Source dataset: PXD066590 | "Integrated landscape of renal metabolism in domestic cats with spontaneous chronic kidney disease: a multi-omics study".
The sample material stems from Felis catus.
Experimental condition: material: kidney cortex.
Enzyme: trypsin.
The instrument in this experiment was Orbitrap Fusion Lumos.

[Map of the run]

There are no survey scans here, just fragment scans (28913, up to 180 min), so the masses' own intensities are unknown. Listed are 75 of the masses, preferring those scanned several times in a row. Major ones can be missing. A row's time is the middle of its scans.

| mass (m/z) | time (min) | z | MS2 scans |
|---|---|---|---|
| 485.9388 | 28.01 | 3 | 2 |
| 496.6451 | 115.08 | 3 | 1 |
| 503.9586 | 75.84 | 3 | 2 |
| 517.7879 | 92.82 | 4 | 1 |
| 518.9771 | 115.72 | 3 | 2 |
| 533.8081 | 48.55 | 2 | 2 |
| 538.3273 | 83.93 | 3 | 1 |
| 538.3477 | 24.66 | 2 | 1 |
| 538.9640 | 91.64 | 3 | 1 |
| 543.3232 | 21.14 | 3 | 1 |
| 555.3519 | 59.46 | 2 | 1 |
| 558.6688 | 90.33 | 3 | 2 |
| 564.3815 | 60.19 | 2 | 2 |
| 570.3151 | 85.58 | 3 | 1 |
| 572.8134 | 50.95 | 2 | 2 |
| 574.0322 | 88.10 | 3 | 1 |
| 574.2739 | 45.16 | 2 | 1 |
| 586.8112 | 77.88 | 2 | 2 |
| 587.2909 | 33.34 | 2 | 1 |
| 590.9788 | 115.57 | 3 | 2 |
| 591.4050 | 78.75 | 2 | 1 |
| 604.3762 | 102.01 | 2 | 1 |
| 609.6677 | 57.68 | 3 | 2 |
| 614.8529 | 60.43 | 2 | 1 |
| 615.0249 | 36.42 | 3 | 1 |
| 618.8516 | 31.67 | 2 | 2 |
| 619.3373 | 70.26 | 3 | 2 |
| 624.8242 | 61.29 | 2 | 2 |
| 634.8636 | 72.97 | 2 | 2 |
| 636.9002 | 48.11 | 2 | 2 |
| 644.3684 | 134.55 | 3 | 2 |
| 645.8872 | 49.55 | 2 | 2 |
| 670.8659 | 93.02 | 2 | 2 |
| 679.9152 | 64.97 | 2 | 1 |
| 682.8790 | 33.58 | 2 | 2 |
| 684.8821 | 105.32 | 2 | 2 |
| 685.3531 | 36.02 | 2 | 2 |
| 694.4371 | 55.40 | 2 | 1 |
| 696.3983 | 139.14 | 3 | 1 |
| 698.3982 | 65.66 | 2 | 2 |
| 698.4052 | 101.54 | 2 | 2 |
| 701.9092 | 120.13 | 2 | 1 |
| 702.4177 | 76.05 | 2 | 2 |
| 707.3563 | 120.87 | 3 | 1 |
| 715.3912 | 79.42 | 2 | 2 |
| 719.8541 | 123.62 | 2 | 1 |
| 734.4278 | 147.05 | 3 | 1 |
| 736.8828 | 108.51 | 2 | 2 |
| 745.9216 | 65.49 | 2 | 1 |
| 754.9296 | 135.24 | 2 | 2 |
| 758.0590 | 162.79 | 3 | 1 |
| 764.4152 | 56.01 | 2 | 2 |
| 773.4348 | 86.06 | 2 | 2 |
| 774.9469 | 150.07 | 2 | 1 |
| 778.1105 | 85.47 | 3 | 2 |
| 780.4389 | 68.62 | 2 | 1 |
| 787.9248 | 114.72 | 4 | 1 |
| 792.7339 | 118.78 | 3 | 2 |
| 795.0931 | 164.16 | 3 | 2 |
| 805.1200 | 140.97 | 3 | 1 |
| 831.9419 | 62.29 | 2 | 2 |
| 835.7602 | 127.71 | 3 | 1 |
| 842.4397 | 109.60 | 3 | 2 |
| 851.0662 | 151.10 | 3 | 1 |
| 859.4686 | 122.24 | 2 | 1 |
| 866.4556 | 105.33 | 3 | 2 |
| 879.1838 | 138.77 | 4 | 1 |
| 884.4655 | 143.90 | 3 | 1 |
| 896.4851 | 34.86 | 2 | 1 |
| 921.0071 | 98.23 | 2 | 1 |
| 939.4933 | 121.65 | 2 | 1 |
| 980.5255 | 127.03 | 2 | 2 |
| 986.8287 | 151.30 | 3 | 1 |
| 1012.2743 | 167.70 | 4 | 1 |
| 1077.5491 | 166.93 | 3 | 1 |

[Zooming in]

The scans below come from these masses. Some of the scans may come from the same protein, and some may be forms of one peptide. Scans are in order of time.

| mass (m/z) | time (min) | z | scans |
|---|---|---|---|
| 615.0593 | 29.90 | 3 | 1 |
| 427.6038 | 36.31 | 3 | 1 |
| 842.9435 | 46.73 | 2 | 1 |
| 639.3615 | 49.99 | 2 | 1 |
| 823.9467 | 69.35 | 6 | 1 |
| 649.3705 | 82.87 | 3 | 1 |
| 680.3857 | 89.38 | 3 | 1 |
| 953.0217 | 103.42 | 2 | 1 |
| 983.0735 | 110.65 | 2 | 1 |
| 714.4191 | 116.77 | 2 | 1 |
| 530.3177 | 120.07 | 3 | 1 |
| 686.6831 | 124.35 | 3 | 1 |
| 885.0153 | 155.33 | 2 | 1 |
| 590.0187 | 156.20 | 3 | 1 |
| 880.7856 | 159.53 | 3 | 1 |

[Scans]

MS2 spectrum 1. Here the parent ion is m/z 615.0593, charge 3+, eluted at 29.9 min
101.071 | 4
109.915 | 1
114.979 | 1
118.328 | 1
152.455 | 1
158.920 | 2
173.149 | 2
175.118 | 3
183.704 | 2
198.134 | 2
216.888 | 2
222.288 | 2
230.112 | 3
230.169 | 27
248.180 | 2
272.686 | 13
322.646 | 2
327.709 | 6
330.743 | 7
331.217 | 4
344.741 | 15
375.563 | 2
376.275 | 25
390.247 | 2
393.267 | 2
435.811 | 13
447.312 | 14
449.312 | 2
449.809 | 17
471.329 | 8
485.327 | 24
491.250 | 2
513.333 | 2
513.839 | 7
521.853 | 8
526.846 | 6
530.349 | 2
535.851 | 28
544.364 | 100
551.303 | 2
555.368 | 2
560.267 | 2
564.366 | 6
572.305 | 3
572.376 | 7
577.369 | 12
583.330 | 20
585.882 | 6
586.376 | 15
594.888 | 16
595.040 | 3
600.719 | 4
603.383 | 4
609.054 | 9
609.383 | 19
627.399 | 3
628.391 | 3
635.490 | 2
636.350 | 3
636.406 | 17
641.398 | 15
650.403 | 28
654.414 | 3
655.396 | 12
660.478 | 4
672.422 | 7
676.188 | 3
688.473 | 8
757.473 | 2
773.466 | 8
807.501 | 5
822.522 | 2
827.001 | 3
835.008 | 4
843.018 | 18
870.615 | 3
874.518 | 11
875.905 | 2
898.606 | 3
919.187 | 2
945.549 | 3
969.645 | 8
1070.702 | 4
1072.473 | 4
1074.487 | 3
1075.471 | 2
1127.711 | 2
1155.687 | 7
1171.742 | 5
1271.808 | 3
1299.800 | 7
Assignments: y1 +K(tmt) (376.275), y2 +A (447.312), y3 +P (544.364), y3++ (272.686), y4 +Q (672.422), y5 +T (773.466), y6 +T (874.518), y7 +A (945.549), y9 +PL (1155.687), b1 +(tmt)-T (331.217), b2 +K(tmt) (688.473), b2++ (344.741), b3++ +P (393.267), b4 +L (898.606), b4++ (449.809), b5 +A (969.645), b5++ (485.327), b6 +T (1070.702), b6++ (535.851), b7 +T (1171.742), b7++ (586.376), b8 +Q (1299.800), b8++ (650.403), y4-H2O (654.414), y4-NH3 (655.396), b6-H2O++ (526.846), b7-H2O++ (577.369), b8-H2O++ (641.398), a2 (660.478), a4 (870.615), a8 (1271.808), prec-H2O+++ (609.054), prec-NH3+++ (609.383), TQ internal (230.112), immonium Q (101.071), cleaved tag (230.169)
Proposed sequence: (tmt)-TK(tmt)PLATTQPAK(tmt)
Chance of being right: 99%
Protein: Microtubule-associated protein (MAP4, A0ABI8AQL9)

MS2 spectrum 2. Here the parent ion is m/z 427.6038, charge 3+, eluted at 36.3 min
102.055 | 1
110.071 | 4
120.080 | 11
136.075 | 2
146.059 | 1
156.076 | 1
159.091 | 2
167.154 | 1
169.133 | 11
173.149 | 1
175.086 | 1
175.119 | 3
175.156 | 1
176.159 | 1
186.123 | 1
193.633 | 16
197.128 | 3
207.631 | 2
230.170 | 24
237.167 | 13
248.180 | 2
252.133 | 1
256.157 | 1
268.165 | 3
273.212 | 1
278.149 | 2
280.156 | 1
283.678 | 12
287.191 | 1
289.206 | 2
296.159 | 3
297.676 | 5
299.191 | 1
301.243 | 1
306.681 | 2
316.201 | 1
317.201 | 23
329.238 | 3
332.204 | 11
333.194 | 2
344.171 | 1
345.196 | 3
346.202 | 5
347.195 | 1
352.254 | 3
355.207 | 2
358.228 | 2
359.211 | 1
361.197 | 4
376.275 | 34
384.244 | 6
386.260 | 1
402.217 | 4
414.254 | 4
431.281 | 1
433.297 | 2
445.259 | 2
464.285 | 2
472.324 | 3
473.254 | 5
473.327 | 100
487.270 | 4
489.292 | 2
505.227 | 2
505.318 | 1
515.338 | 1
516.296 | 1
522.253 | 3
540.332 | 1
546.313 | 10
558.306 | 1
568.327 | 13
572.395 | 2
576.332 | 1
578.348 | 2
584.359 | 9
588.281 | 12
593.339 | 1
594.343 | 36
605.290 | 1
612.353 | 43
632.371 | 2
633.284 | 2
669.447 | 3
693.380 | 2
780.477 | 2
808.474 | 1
Assignments: y1 +K(tmt) (376.275), y2 +P (473.327), y2++ (237.167), y3 +V (572.395), y4 +P (669.447), b1 +(tmt)-S (317.201), b2 +P (414.254), b4 +PT (612.353), b6 +PV (808.474), b4-H2O (594.343), a1 (289.206), a2 (386.260), a4 (584.359), a6 (780.477), PV-CO internal (169.133), PV internal (197.128), PPT-H2O internal (278.149), PPT internal (296.159), cleaved tag (230.170)
Proposed sequence: (tmt)-SPPTPVPK(tmt)
Chance of being right: 99%
Protein: Microtubule-associated protein (MAP4, A0ABI8AQL9)

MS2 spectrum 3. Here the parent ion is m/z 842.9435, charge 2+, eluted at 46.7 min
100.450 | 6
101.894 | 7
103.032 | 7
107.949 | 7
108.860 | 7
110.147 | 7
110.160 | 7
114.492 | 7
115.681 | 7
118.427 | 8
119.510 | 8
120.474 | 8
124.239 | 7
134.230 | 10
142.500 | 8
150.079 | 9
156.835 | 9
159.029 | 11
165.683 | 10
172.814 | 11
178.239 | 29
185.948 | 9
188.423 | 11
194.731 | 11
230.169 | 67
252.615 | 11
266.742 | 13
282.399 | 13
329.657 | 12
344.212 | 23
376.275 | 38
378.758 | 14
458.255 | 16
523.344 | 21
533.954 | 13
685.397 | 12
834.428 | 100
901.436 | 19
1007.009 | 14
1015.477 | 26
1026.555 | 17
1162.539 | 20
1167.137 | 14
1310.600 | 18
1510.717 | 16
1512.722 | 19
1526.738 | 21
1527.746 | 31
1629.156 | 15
Assignments: y1 +K(tmt) (376.275), y2 +F (523.344), y6 (1026.555), b1 +(tmt)-N (344.212), b2 +N (458.255), b6 (901.436), b7 +N (1015.477), b8 +F (1162.539), prec-NH3++ (834.428), cleaved tag (230.169)
Proposed sequence: (tmt)-NNNSNQNFFK(tmt)
Chance of being right: 99%
Protein: General vesicular transport factor p115 (USO1, A0ABI7X9N0)

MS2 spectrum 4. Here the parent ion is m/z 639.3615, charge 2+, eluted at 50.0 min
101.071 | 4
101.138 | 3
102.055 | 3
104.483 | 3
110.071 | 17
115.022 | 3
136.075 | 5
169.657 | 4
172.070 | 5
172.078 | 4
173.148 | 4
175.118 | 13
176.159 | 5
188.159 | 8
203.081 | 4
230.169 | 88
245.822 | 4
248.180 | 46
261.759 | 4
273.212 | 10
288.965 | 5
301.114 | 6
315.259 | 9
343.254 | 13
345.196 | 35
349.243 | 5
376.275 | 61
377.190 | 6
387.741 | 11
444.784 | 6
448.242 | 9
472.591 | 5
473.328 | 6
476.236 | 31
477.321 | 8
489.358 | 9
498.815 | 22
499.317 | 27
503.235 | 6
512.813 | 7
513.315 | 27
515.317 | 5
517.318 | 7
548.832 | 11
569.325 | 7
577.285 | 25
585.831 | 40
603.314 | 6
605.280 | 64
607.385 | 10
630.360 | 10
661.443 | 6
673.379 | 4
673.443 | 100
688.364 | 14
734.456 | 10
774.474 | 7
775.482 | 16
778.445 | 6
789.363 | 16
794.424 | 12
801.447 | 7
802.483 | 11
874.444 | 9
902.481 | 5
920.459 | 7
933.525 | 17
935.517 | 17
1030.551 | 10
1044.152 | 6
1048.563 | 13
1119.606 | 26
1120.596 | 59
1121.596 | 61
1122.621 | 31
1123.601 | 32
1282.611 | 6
Assignments: y1 +K(tmt) (376.275), y2 +I (489.358), y4 +PS (673.443), y5 +E (802.483), y6 +M (933.525), b1 +(tmt)-D (345.196), b2 +M (476.236), b3 +E (605.280), b5 +PS (789.363), a2 (448.242), a3 (577.285), prec-H2O++ (630.360), immonium E (102.055), cleaved tag (230.169)
Proposed sequence: (tmt)-DMEPSIK(tmt)
Chance of being right: 99%
Protein: Microtubule-associated protein (MAP4, A0ABI8AQL9)

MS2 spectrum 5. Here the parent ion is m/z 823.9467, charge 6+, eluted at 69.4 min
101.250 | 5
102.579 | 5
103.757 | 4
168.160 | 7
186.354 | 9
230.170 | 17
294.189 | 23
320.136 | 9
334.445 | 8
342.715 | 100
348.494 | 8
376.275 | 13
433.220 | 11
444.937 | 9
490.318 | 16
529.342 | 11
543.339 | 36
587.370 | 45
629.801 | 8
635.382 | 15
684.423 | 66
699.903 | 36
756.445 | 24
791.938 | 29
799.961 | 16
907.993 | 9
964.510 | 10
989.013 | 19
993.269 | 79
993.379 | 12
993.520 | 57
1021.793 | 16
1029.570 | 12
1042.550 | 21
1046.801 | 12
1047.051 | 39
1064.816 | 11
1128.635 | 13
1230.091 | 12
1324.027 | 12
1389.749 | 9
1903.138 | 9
Assignments: y1 +K(tmt) (376.275), y2 +N (490.318), y3 +P (587.370), y3++ (294.189), y4 +P (684.423), y4++ (342.715), b6++ (543.339), b8++ +PS (635.382), b9++ +E (699.903), b10++ +L (756.445), b11++ +S (799.961), b13++ +SE (907.993), b33+++ (1324.027), y19-NH3++ (1047.051), cleaved tag (230.170)
Proposed sequence: (tmt)-K(tmt)PVSSQPSELSSESSGISK(tmt)PEEGRPAGSVTGNDITAPPNK(tmt)
Chance of being right: 90%
Protein: Microtubule-associated protein (MAP4, A0ABI8AQL9)

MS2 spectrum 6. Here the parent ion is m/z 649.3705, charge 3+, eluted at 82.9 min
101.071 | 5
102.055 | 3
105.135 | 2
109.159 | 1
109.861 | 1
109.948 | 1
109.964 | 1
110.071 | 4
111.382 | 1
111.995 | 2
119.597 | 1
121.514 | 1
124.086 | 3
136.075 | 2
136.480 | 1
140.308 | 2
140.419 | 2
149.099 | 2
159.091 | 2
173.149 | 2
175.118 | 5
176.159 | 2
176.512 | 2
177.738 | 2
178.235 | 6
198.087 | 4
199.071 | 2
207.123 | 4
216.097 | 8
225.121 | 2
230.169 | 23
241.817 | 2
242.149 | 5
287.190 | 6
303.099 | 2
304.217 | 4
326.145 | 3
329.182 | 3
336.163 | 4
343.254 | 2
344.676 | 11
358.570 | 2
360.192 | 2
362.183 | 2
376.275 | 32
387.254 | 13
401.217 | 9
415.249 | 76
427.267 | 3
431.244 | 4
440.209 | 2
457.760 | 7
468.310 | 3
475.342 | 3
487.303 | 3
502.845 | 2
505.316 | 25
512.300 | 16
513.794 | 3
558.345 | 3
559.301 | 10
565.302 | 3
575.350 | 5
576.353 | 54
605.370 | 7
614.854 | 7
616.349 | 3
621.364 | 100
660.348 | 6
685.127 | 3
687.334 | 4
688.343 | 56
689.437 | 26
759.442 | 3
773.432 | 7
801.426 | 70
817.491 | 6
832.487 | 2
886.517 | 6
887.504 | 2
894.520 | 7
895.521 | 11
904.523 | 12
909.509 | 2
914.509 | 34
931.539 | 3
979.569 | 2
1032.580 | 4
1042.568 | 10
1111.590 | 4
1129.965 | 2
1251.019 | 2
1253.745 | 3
Assignments: y1 +K(tmt) (376.275), y2 +E (505.316), y3 +A (576.353), y4 +L (689.437), y5 +Q (817.491), y6 +S (904.523), y7 +Q (1032.580), b2 +(tmt)-SN (431.244), b3 +Q (559.301), b4 +E (688.343), b5 +L (801.426), b6 +L (914.509), b7 +Q (1042.568), y2-H2O (487.303), y3-H2O (558.345), y6-H2O (886.517), y6-NH3 (887.504), y9-NH3++ (621.364), b8-H2O (1111.590), a4 (660.348), a5 (773.432), QS-H2O internal (198.087), QS internal (216.097), LQ internal (242.149), LQS internal (329.182), immonium Q (101.071), immonium E (102.055), cleaved tag (230.169)
Proposed sequence: (tmt)-SNQELLQSQLAEK(tmt)
Chance of being right: 99%
Protein: General vesicular transport factor p115 (USO1, A0ABI7X9N0)

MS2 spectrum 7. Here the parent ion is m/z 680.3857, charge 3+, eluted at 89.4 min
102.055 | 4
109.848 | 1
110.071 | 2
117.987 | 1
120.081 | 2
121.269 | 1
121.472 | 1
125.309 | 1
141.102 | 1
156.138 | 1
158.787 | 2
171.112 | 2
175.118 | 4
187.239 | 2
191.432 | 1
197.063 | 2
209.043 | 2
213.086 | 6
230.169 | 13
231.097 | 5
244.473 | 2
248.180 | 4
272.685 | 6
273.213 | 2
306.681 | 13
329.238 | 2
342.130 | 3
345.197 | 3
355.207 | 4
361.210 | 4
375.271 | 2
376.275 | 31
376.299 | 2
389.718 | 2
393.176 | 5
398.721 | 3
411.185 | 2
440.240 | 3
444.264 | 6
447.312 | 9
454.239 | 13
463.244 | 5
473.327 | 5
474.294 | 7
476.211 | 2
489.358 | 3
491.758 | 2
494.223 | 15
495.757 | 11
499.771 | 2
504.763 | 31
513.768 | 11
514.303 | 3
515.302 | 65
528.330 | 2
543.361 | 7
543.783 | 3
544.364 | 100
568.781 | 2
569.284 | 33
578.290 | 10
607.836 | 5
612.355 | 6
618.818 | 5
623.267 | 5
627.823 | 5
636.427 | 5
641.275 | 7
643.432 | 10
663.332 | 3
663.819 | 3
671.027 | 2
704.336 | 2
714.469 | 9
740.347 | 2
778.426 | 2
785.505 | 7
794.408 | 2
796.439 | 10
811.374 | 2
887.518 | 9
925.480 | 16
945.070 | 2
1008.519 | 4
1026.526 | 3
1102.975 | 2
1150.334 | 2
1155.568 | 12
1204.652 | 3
Assignments: y1 +K(tmt) (376.275), y2 +A (447.312), y3 +P (544.364), y3++ (272.685), y4 +V (643.432), y5 +A (714.469), y6 +A (785.505), b1 +(tmt)-D (345.197), b2 +V (444.264), b3 +A (515.302), b4 +P (612.355), b6 +PS (796.439), b7 +E (925.480), b8 +T (1026.526), b9 +E (1155.568), b6-H2O (778.426), b8-H2O (1008.519), VA internal (171.112), ET-H2O internal (213.086), ET internal (231.097), PPSE internal (411.185), PPSETE internal (641.275), immonium E (102.055), cleaved tag (230.169)
Proposed sequence: (tmt)-DVAPPSETEVAAVPAK(tmt)
Chance of being right: 99%
Protein: Microtubule-associated protein (MAP4, A0ABI8AQL9)

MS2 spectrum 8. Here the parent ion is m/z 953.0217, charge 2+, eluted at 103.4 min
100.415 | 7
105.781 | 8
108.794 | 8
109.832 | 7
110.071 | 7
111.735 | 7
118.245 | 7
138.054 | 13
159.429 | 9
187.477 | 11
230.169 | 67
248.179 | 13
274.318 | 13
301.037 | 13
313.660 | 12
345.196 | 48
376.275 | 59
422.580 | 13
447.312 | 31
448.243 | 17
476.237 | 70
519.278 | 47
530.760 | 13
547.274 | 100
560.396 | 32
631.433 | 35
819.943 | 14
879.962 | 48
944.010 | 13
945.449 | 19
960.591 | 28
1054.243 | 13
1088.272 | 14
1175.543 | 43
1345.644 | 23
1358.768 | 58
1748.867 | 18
Assignments: y1 +K(tmt) (376.275), y2 +A (447.312), y3 +L (560.396), y4 +A (631.433), y7 +TEV (960.591), y11 (1358.768), b1 +(tmt)-D (345.196), b2 +M (476.237), b3 +A (547.274), b7 (945.449), b9 +TE (1175.543), b11 +VA (1345.644), a2 (448.243), a3 (519.278), prec-H2O++ (944.010), cleaved tag (230.169)
Proposed sequence: (tmt)-DMAPATETEVALAK(tmt)
Chance of being right: 99%
Protein: Microtubule-associated protein (MAP4, A0ABI8AQL9)

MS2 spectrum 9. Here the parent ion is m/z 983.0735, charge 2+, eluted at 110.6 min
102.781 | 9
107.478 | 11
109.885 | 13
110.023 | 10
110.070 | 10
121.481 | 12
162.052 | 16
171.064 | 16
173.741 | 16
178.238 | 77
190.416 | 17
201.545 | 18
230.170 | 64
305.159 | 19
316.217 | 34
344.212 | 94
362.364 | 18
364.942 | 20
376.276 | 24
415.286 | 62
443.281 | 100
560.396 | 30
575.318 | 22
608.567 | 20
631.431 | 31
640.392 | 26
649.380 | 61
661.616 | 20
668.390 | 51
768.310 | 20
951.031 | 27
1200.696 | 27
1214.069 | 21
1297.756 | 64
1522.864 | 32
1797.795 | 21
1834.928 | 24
Assignments: y1 +K(tmt) (376.276), y3 +LA (560.396), y4 +A (631.431), y9 (1200.696), y10 +P (1297.756), y10++ (649.380), y12 +PQ (1522.864), b1 +(tmt)-N (344.212), b2 +V (443.281), b4 +PQ (668.390), a1 (316.217), a2 (415.286), a4 (640.392), cleaved tag (230.170)
Proposed sequence: (tmt)-NVPQPPETEIALAK(tmt)
Chance of being right: 99%
Protein: Microtubule-associated protein (MAP4, A0ABI8AQL9)

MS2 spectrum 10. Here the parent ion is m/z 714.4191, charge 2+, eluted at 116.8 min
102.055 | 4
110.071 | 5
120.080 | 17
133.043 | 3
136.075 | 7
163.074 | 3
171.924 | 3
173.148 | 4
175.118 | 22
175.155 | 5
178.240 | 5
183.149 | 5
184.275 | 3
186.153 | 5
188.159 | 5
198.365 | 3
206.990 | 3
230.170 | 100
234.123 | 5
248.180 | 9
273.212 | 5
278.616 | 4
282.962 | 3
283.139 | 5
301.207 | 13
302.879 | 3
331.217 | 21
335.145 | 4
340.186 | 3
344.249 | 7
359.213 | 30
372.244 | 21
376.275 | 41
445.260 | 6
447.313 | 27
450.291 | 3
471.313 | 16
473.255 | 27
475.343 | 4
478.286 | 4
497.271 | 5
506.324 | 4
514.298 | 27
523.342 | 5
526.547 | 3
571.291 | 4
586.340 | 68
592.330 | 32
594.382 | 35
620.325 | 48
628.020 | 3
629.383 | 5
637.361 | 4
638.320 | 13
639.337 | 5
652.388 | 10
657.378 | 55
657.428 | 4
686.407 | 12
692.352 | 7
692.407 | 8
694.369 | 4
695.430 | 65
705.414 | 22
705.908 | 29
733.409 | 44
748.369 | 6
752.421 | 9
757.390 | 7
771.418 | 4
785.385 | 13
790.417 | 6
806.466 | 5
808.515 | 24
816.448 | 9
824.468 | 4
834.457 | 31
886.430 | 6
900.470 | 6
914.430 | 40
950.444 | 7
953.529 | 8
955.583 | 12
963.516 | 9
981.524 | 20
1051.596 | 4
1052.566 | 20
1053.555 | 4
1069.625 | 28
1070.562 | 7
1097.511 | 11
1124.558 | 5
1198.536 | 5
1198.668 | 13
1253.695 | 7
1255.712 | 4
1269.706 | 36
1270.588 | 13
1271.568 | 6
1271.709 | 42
Assignments: y1 +K(tmt) (376.275), y2 +A (447.313), y3 +F (594.382), y4 +T (695.430), y5 +I (808.515), y6 +F (955.583), y7 +N (1069.625), b1 +(tmt)-E (359.213), b2 +N (473.255), b3 +F (620.325), b4 +I (733.409), b5 +T (834.457), b6 +F (981.524), b7 +A (1052.566), b5-H2O (816.448), b6-H2O (963.516), a1 (331.217), a2 (445.260), a3 (592.330), a5 (806.466), a6 (953.529), prec-H2O++ (705.414), prec-NH3++ (705.908), immonium E (102.055), immonium F (120.080), cleaved tag (230.170)
Proposed sequence: (tmt)-ENFITFAK(tmt)
Chance of being right: 99%
Protein: Lipocalin/cytosolic fatty-acid binding domain-containing protein (A0ABI7YJ76)

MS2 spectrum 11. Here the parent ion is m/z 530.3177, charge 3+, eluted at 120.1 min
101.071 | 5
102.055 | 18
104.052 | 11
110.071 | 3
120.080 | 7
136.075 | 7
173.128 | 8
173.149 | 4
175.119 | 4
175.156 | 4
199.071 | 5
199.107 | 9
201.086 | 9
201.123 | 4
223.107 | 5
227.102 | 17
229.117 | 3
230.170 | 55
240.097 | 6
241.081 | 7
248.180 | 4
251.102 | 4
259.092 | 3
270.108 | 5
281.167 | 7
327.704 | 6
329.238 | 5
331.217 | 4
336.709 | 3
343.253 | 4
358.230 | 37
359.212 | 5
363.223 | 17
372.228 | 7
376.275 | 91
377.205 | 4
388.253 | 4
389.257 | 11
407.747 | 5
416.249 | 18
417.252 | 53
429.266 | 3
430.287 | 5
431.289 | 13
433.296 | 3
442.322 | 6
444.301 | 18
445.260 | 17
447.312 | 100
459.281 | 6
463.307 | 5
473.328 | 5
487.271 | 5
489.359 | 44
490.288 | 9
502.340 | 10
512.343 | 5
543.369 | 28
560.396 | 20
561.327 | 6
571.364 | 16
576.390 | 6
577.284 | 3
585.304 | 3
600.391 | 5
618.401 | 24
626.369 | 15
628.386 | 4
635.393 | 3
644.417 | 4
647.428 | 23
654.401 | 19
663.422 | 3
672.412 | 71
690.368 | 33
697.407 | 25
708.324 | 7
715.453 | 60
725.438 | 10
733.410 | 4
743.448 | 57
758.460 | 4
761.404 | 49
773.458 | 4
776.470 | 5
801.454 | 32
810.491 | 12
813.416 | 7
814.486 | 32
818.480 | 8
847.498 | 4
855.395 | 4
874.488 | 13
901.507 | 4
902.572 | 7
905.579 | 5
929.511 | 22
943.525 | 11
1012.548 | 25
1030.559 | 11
Assignments: y1 +K(tmt) (376.275), y2 +L (489.359), y3 +E (618.401), y4 +P (715.453), y4++ (358.230), b1 +(tmt)-M(ox) (377.205), b2 +I (490.288), b3 +A (561.327), b4 +E (690.368), b5 +A (761.404), b6 +L (874.488), y3-H2O (600.391), b4-CH4SO (626.369), b5-CH4SO (697.407), b6-CH4SO (810.491), a5 (733.410), immonium E (102.055), immonium M (104.052), cleaved tag (230.170)
Proposed sequence: (tmt)-M(ox)IAEALPELK(tmt)
Chance of being right: 99%
Protein: Malate dehydrogenase, mitochondrial (MDH2, K0J107)

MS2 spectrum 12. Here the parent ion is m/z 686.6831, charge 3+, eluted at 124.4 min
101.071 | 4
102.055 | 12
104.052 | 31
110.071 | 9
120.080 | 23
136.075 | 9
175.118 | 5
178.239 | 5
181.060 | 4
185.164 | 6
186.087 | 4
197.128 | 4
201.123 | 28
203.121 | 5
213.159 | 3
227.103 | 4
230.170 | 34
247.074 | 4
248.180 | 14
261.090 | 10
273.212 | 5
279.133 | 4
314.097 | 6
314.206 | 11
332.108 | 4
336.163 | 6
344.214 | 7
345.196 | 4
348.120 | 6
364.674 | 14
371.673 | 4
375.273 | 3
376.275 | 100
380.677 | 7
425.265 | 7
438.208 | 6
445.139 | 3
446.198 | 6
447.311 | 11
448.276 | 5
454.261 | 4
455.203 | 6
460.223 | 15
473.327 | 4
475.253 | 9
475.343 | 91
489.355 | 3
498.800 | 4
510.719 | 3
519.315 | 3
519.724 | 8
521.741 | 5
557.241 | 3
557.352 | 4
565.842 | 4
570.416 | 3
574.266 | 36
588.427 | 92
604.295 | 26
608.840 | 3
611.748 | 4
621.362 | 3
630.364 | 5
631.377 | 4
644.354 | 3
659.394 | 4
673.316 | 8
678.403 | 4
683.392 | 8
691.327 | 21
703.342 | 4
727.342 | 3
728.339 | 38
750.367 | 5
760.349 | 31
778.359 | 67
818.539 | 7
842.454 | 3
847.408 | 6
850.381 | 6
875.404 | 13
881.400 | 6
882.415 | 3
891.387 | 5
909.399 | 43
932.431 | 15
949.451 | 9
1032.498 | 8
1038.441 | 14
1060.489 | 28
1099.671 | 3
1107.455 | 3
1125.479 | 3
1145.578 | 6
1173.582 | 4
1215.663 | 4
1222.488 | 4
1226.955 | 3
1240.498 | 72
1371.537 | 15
Assignments: y1 +K(tmt) (376.275), y2 +V (475.343), y3 +L (588.427), y5 +MV (818.539), b1 +(tmt)-N (344.214), b2 +M (475.253), b3 +E (604.295), b4 +S (691.327), b5 +S (778.359), b6 +M (909.399), b7 +E (1038.441), b8 +S (1125.479), b9 +D (1240.498), b10 +M (1371.537), y3-H2O (570.416), b4-H2O (673.316), b5-H2O (760.349), b6-H2O (891.387), b8-H2O (1107.455), b9-H2O (1222.488), a5 (750.367), a6 (881.400), VL-CO internal (185.164), VL internal (213.159), DM internal (247.074), ME internal (261.090), ESD-H2O internal (314.097), ESD internal (332.108), MES internal (348.120), immonium E (102.055), immonium M (104.052), cleaved tag (230.170)
Proposed sequence: (tmt)-NMESSMESDMVLVK(tmt)
Chance of being right: 99%
Protein: Microtubule-associated protein (MAP4, A0ABI8AQL9)

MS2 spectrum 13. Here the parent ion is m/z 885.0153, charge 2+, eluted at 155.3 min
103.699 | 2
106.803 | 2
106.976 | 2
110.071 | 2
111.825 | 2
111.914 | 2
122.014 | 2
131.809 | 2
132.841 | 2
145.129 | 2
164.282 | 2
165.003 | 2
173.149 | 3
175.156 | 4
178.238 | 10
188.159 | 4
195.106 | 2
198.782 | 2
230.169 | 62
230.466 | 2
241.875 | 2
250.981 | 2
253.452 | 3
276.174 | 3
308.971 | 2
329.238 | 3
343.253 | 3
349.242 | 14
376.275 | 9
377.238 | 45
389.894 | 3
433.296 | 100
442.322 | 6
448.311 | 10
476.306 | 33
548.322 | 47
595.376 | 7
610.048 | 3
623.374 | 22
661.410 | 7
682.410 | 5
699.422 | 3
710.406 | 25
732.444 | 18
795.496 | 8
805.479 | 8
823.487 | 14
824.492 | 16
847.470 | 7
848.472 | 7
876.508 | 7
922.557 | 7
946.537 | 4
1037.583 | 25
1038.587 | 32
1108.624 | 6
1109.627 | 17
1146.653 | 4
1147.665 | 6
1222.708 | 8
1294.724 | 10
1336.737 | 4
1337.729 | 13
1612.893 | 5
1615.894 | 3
Assignments: y1 +K(tmt) (376.275), y2 +G (433.296), y3 +N(deam) (548.322), y4 +I (661.410), y5 +A (732.444), y6 +D (847.470), y7 +V (946.537), y9 +SL (1146.653), b1 +(tmt)-F (377.238), b2 +V (476.306), b3 +F (623.374), b4 +S (710.406), b5 +L (823.487), b6 +V (922.557), b7 +D (1037.583), b8 +A (1108.624), b10 +IN(deam) (1336.737), b5-H2O (805.479), a1 (349.242), a2 (448.311), a3 (595.376), a4 (682.410), a5 (795.496), prec-NH3++ (876.508), cleaved tag (230.169), y6 isotope (848.472), b7 isotope (1038.587)
Proposed sequence: (tmt)-FVFSLVDAIN(deam)GK(tmt)
Chance of being right: 99%
Protein: Malate dehydrogenase, mitochondrial (MDH2, K0J107)

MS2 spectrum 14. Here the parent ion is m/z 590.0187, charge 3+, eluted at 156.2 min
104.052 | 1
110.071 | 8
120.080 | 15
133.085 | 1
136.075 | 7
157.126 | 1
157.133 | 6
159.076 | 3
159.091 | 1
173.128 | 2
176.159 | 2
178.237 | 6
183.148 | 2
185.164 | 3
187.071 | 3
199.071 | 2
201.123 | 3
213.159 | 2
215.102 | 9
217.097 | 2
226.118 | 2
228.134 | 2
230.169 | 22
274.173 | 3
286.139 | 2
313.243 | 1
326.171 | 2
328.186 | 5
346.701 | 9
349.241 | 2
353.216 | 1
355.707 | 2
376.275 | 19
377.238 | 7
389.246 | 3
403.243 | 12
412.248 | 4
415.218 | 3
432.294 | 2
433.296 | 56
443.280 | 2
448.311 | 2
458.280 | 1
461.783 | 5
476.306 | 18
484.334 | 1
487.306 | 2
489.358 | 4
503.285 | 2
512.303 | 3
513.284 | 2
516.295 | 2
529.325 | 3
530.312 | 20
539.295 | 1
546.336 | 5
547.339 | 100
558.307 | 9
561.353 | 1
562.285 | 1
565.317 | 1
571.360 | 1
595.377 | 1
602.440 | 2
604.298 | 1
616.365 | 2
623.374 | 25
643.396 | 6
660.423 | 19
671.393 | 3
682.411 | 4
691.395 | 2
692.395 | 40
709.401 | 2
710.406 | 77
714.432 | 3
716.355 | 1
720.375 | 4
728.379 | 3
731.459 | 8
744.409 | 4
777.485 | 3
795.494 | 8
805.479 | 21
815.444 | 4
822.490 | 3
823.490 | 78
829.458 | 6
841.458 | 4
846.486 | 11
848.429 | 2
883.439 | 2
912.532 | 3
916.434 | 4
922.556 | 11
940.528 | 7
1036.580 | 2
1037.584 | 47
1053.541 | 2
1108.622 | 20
Relative to scan 13, this peptide measures about 0.98 Da lighter. The peaks in common include scan 13's b3, b4, b5, b6, b7, b8, y1 and y2. Shifted by that mass: that scan's y3 to 547.339, y4 to 660.423, y5 to 731.459, y6 to 846.486.
Assignments: y1 +K(tmt) (376.275), y2 +G (433.296), y3 +N (547.339), y3++ (274.173), y4 +I (660.423), y5 +A (731.459), y6 +D (846.486), b1 +(tmt)-F (377.238), b2 +V (476.306), b3 +F (623.374), b4 +S (710.406), b5 +L (823.490), b6 +V (922.556), b7 +D (1037.584), b8 +A (1108.622), y3-H2O (529.325), y3-NH3 (530.312), y4-NH3 (643.396), y5-NH3 (714.432), y6-NH3 (829.458), b4-H2O (692.395), b5-H2O (805.479), a1 (349.241), a2 (448.311), a3 (595.377), a4 (682.411), a5 (795.494), DA-CO internal (159.076), SL-CO internal (173.128), LV-CO internal (185.164), DA internal (187.071), SL internal (201.123), LV internal (213.159), VD internal (215.102), IN internal (228.134), VDA internal (286.139), LVD internal (328.186), SLVD internal (415.218), immonium F (120.080), cleaved tag (230.169)
Proposed sequence: (tmt)-FVFSLVDAINGK(tmt)
Chance of being right: 99%
Protein: Malate dehydrogenase, mitochondrial (MDH2, K0J107)

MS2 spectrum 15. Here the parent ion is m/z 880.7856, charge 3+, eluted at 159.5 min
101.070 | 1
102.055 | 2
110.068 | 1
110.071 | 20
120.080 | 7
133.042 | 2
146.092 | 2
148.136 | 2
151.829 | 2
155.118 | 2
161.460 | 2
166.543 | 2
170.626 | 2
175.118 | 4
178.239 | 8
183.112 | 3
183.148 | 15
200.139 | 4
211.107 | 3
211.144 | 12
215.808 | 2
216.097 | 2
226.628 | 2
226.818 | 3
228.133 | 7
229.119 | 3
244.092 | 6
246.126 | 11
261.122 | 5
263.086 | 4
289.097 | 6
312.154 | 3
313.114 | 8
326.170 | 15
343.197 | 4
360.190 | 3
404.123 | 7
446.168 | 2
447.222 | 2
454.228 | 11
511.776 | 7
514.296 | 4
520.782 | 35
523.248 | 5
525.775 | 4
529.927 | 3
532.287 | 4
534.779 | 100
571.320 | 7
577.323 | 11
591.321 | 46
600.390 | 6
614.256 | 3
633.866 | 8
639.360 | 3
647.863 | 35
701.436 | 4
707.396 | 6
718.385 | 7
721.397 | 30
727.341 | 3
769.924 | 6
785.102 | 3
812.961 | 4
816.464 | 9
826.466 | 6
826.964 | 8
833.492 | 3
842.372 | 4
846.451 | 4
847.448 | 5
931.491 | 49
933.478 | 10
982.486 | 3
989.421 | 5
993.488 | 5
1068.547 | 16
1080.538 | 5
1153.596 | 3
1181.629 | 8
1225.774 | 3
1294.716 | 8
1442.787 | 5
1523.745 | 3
Assignments: y2 +DE (263.086), y8 (989.421), b4 (600.390), b5 +T (701.436), b6 +D (816.464), b7 +D (931.491), b8 +H (1068.547), b8++ (534.779), b9 +I (1181.629), b9++ (591.321), b10 +I (1294.716), b10++ (647.863), b11++ +F (721.397), b12++ +P (769.924), b13++ +I (826.466), b8-H2O++ (525.775), PI-CO internal (183.148), PI internal (211.144), DQ-CO internal (216.097), ID internal (229.119), DQ internal (244.092), QC(cam) internal (289.097), PID internal (326.170), DQC(cam) internal (404.123), PIDQ internal (454.228), PIDQC(cam) internal (614.256), PIDQC(cam)I internal (727.341), immonium Q (101.070), immonium E (102.055), immonium H (110.071), immonium F (120.080), immonium C(cam) (133.042), b13++ isotope (826.964)
Proposed sequence: (tmt)-SLGLTDDHIIFPIPIDQC(cam)IDE
Chance of being right: 99%
Protein: Lipocalin/cytosolic fatty-acid binding domain-containing protein (A0ABI7YJ76)

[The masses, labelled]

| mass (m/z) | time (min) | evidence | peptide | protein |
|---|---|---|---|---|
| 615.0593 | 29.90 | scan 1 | (tmt)-TK(tmt)PLATTQPAK(tmt) | MAP4 |
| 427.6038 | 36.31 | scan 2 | (tmt)-SPPTPVPK(tmt) | MAP4 |
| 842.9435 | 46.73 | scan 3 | (tmt)-NNNSNQNFFK(tmt) | USO1 |
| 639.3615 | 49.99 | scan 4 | (tmt)-DMEPSIK(tmt) | MAP4 |
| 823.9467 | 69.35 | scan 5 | (tmt)-K(tmt)PVSSQPSELSSESSGISK(tmt)PEEGRPAGSVTGNDITAPPNK(tmt) | MAP4 |
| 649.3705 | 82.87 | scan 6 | (tmt)-SNQELLQSQLAEK(tmt) | USO1 |
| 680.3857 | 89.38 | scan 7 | (tmt)-DVAPPSETEVAAVPAK(tmt) | MAP4 |
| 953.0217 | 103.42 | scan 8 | (tmt)-DMAPATETEVALAK(tmt) | MAP4 |
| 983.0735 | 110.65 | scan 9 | (tmt)-NVPQPPETEIALAK(tmt) | MAP4 |
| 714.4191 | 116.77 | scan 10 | (tmt)-ENFITFAK(tmt) | Lipocalin/cytosolic fatty-acid binding domain-containing protein (A0ABI7YJ76) |
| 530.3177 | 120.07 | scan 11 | (tmt)-M(ox)IAEALPELK(tmt) | MDH2 |
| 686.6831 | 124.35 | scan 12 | (tmt)-NMESSMESDMVLVK(tmt) | MAP4 |
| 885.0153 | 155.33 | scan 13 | (tmt)-FVFSLVDAIN(deam)GK(tmt) | MDH2 |
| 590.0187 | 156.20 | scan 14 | (tmt)-FVFSLVDAINGK(tmt) | MDH2 |
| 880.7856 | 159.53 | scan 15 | (tmt)-SLGLTDDHIIFPIPIDQC(cam)IDE | Lipocalin/cytosolic fatty-acid binding domain-containing protein (A0ABI7YJ76) |

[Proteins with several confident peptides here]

- Scans 1, 2, 4, 5, 7, 8, 9 and 12: 8 peptides of Microtubule-associated protein (MAP4, A0ABI8AQL9). These scans cover residues 266-286, 294-307, 524-537, 558-573, 635-674, 684-694 and 808-815 of its 1134 residues.
- Scans 3 and 6: 2 peptides of General vesicular transport factor p115 (USO1, A0ABI7X9N0). These scans cover residues 246-255 and 755-767 of its 974 residues.
- Scans 10 and 15: 2 peptides of Lipocalin/cytosolic fatty-acid binding domain-containing protein (A0ABI7YJ76). These scans cover residues 278-306 of its 306 residues.
- Scans 11, 13 and 14: 2 peptides of Malate dehydrogenase, mitochondrial (MDH2, K0J107). These scans cover residues 258-269 and 315-324 of its 338 residues.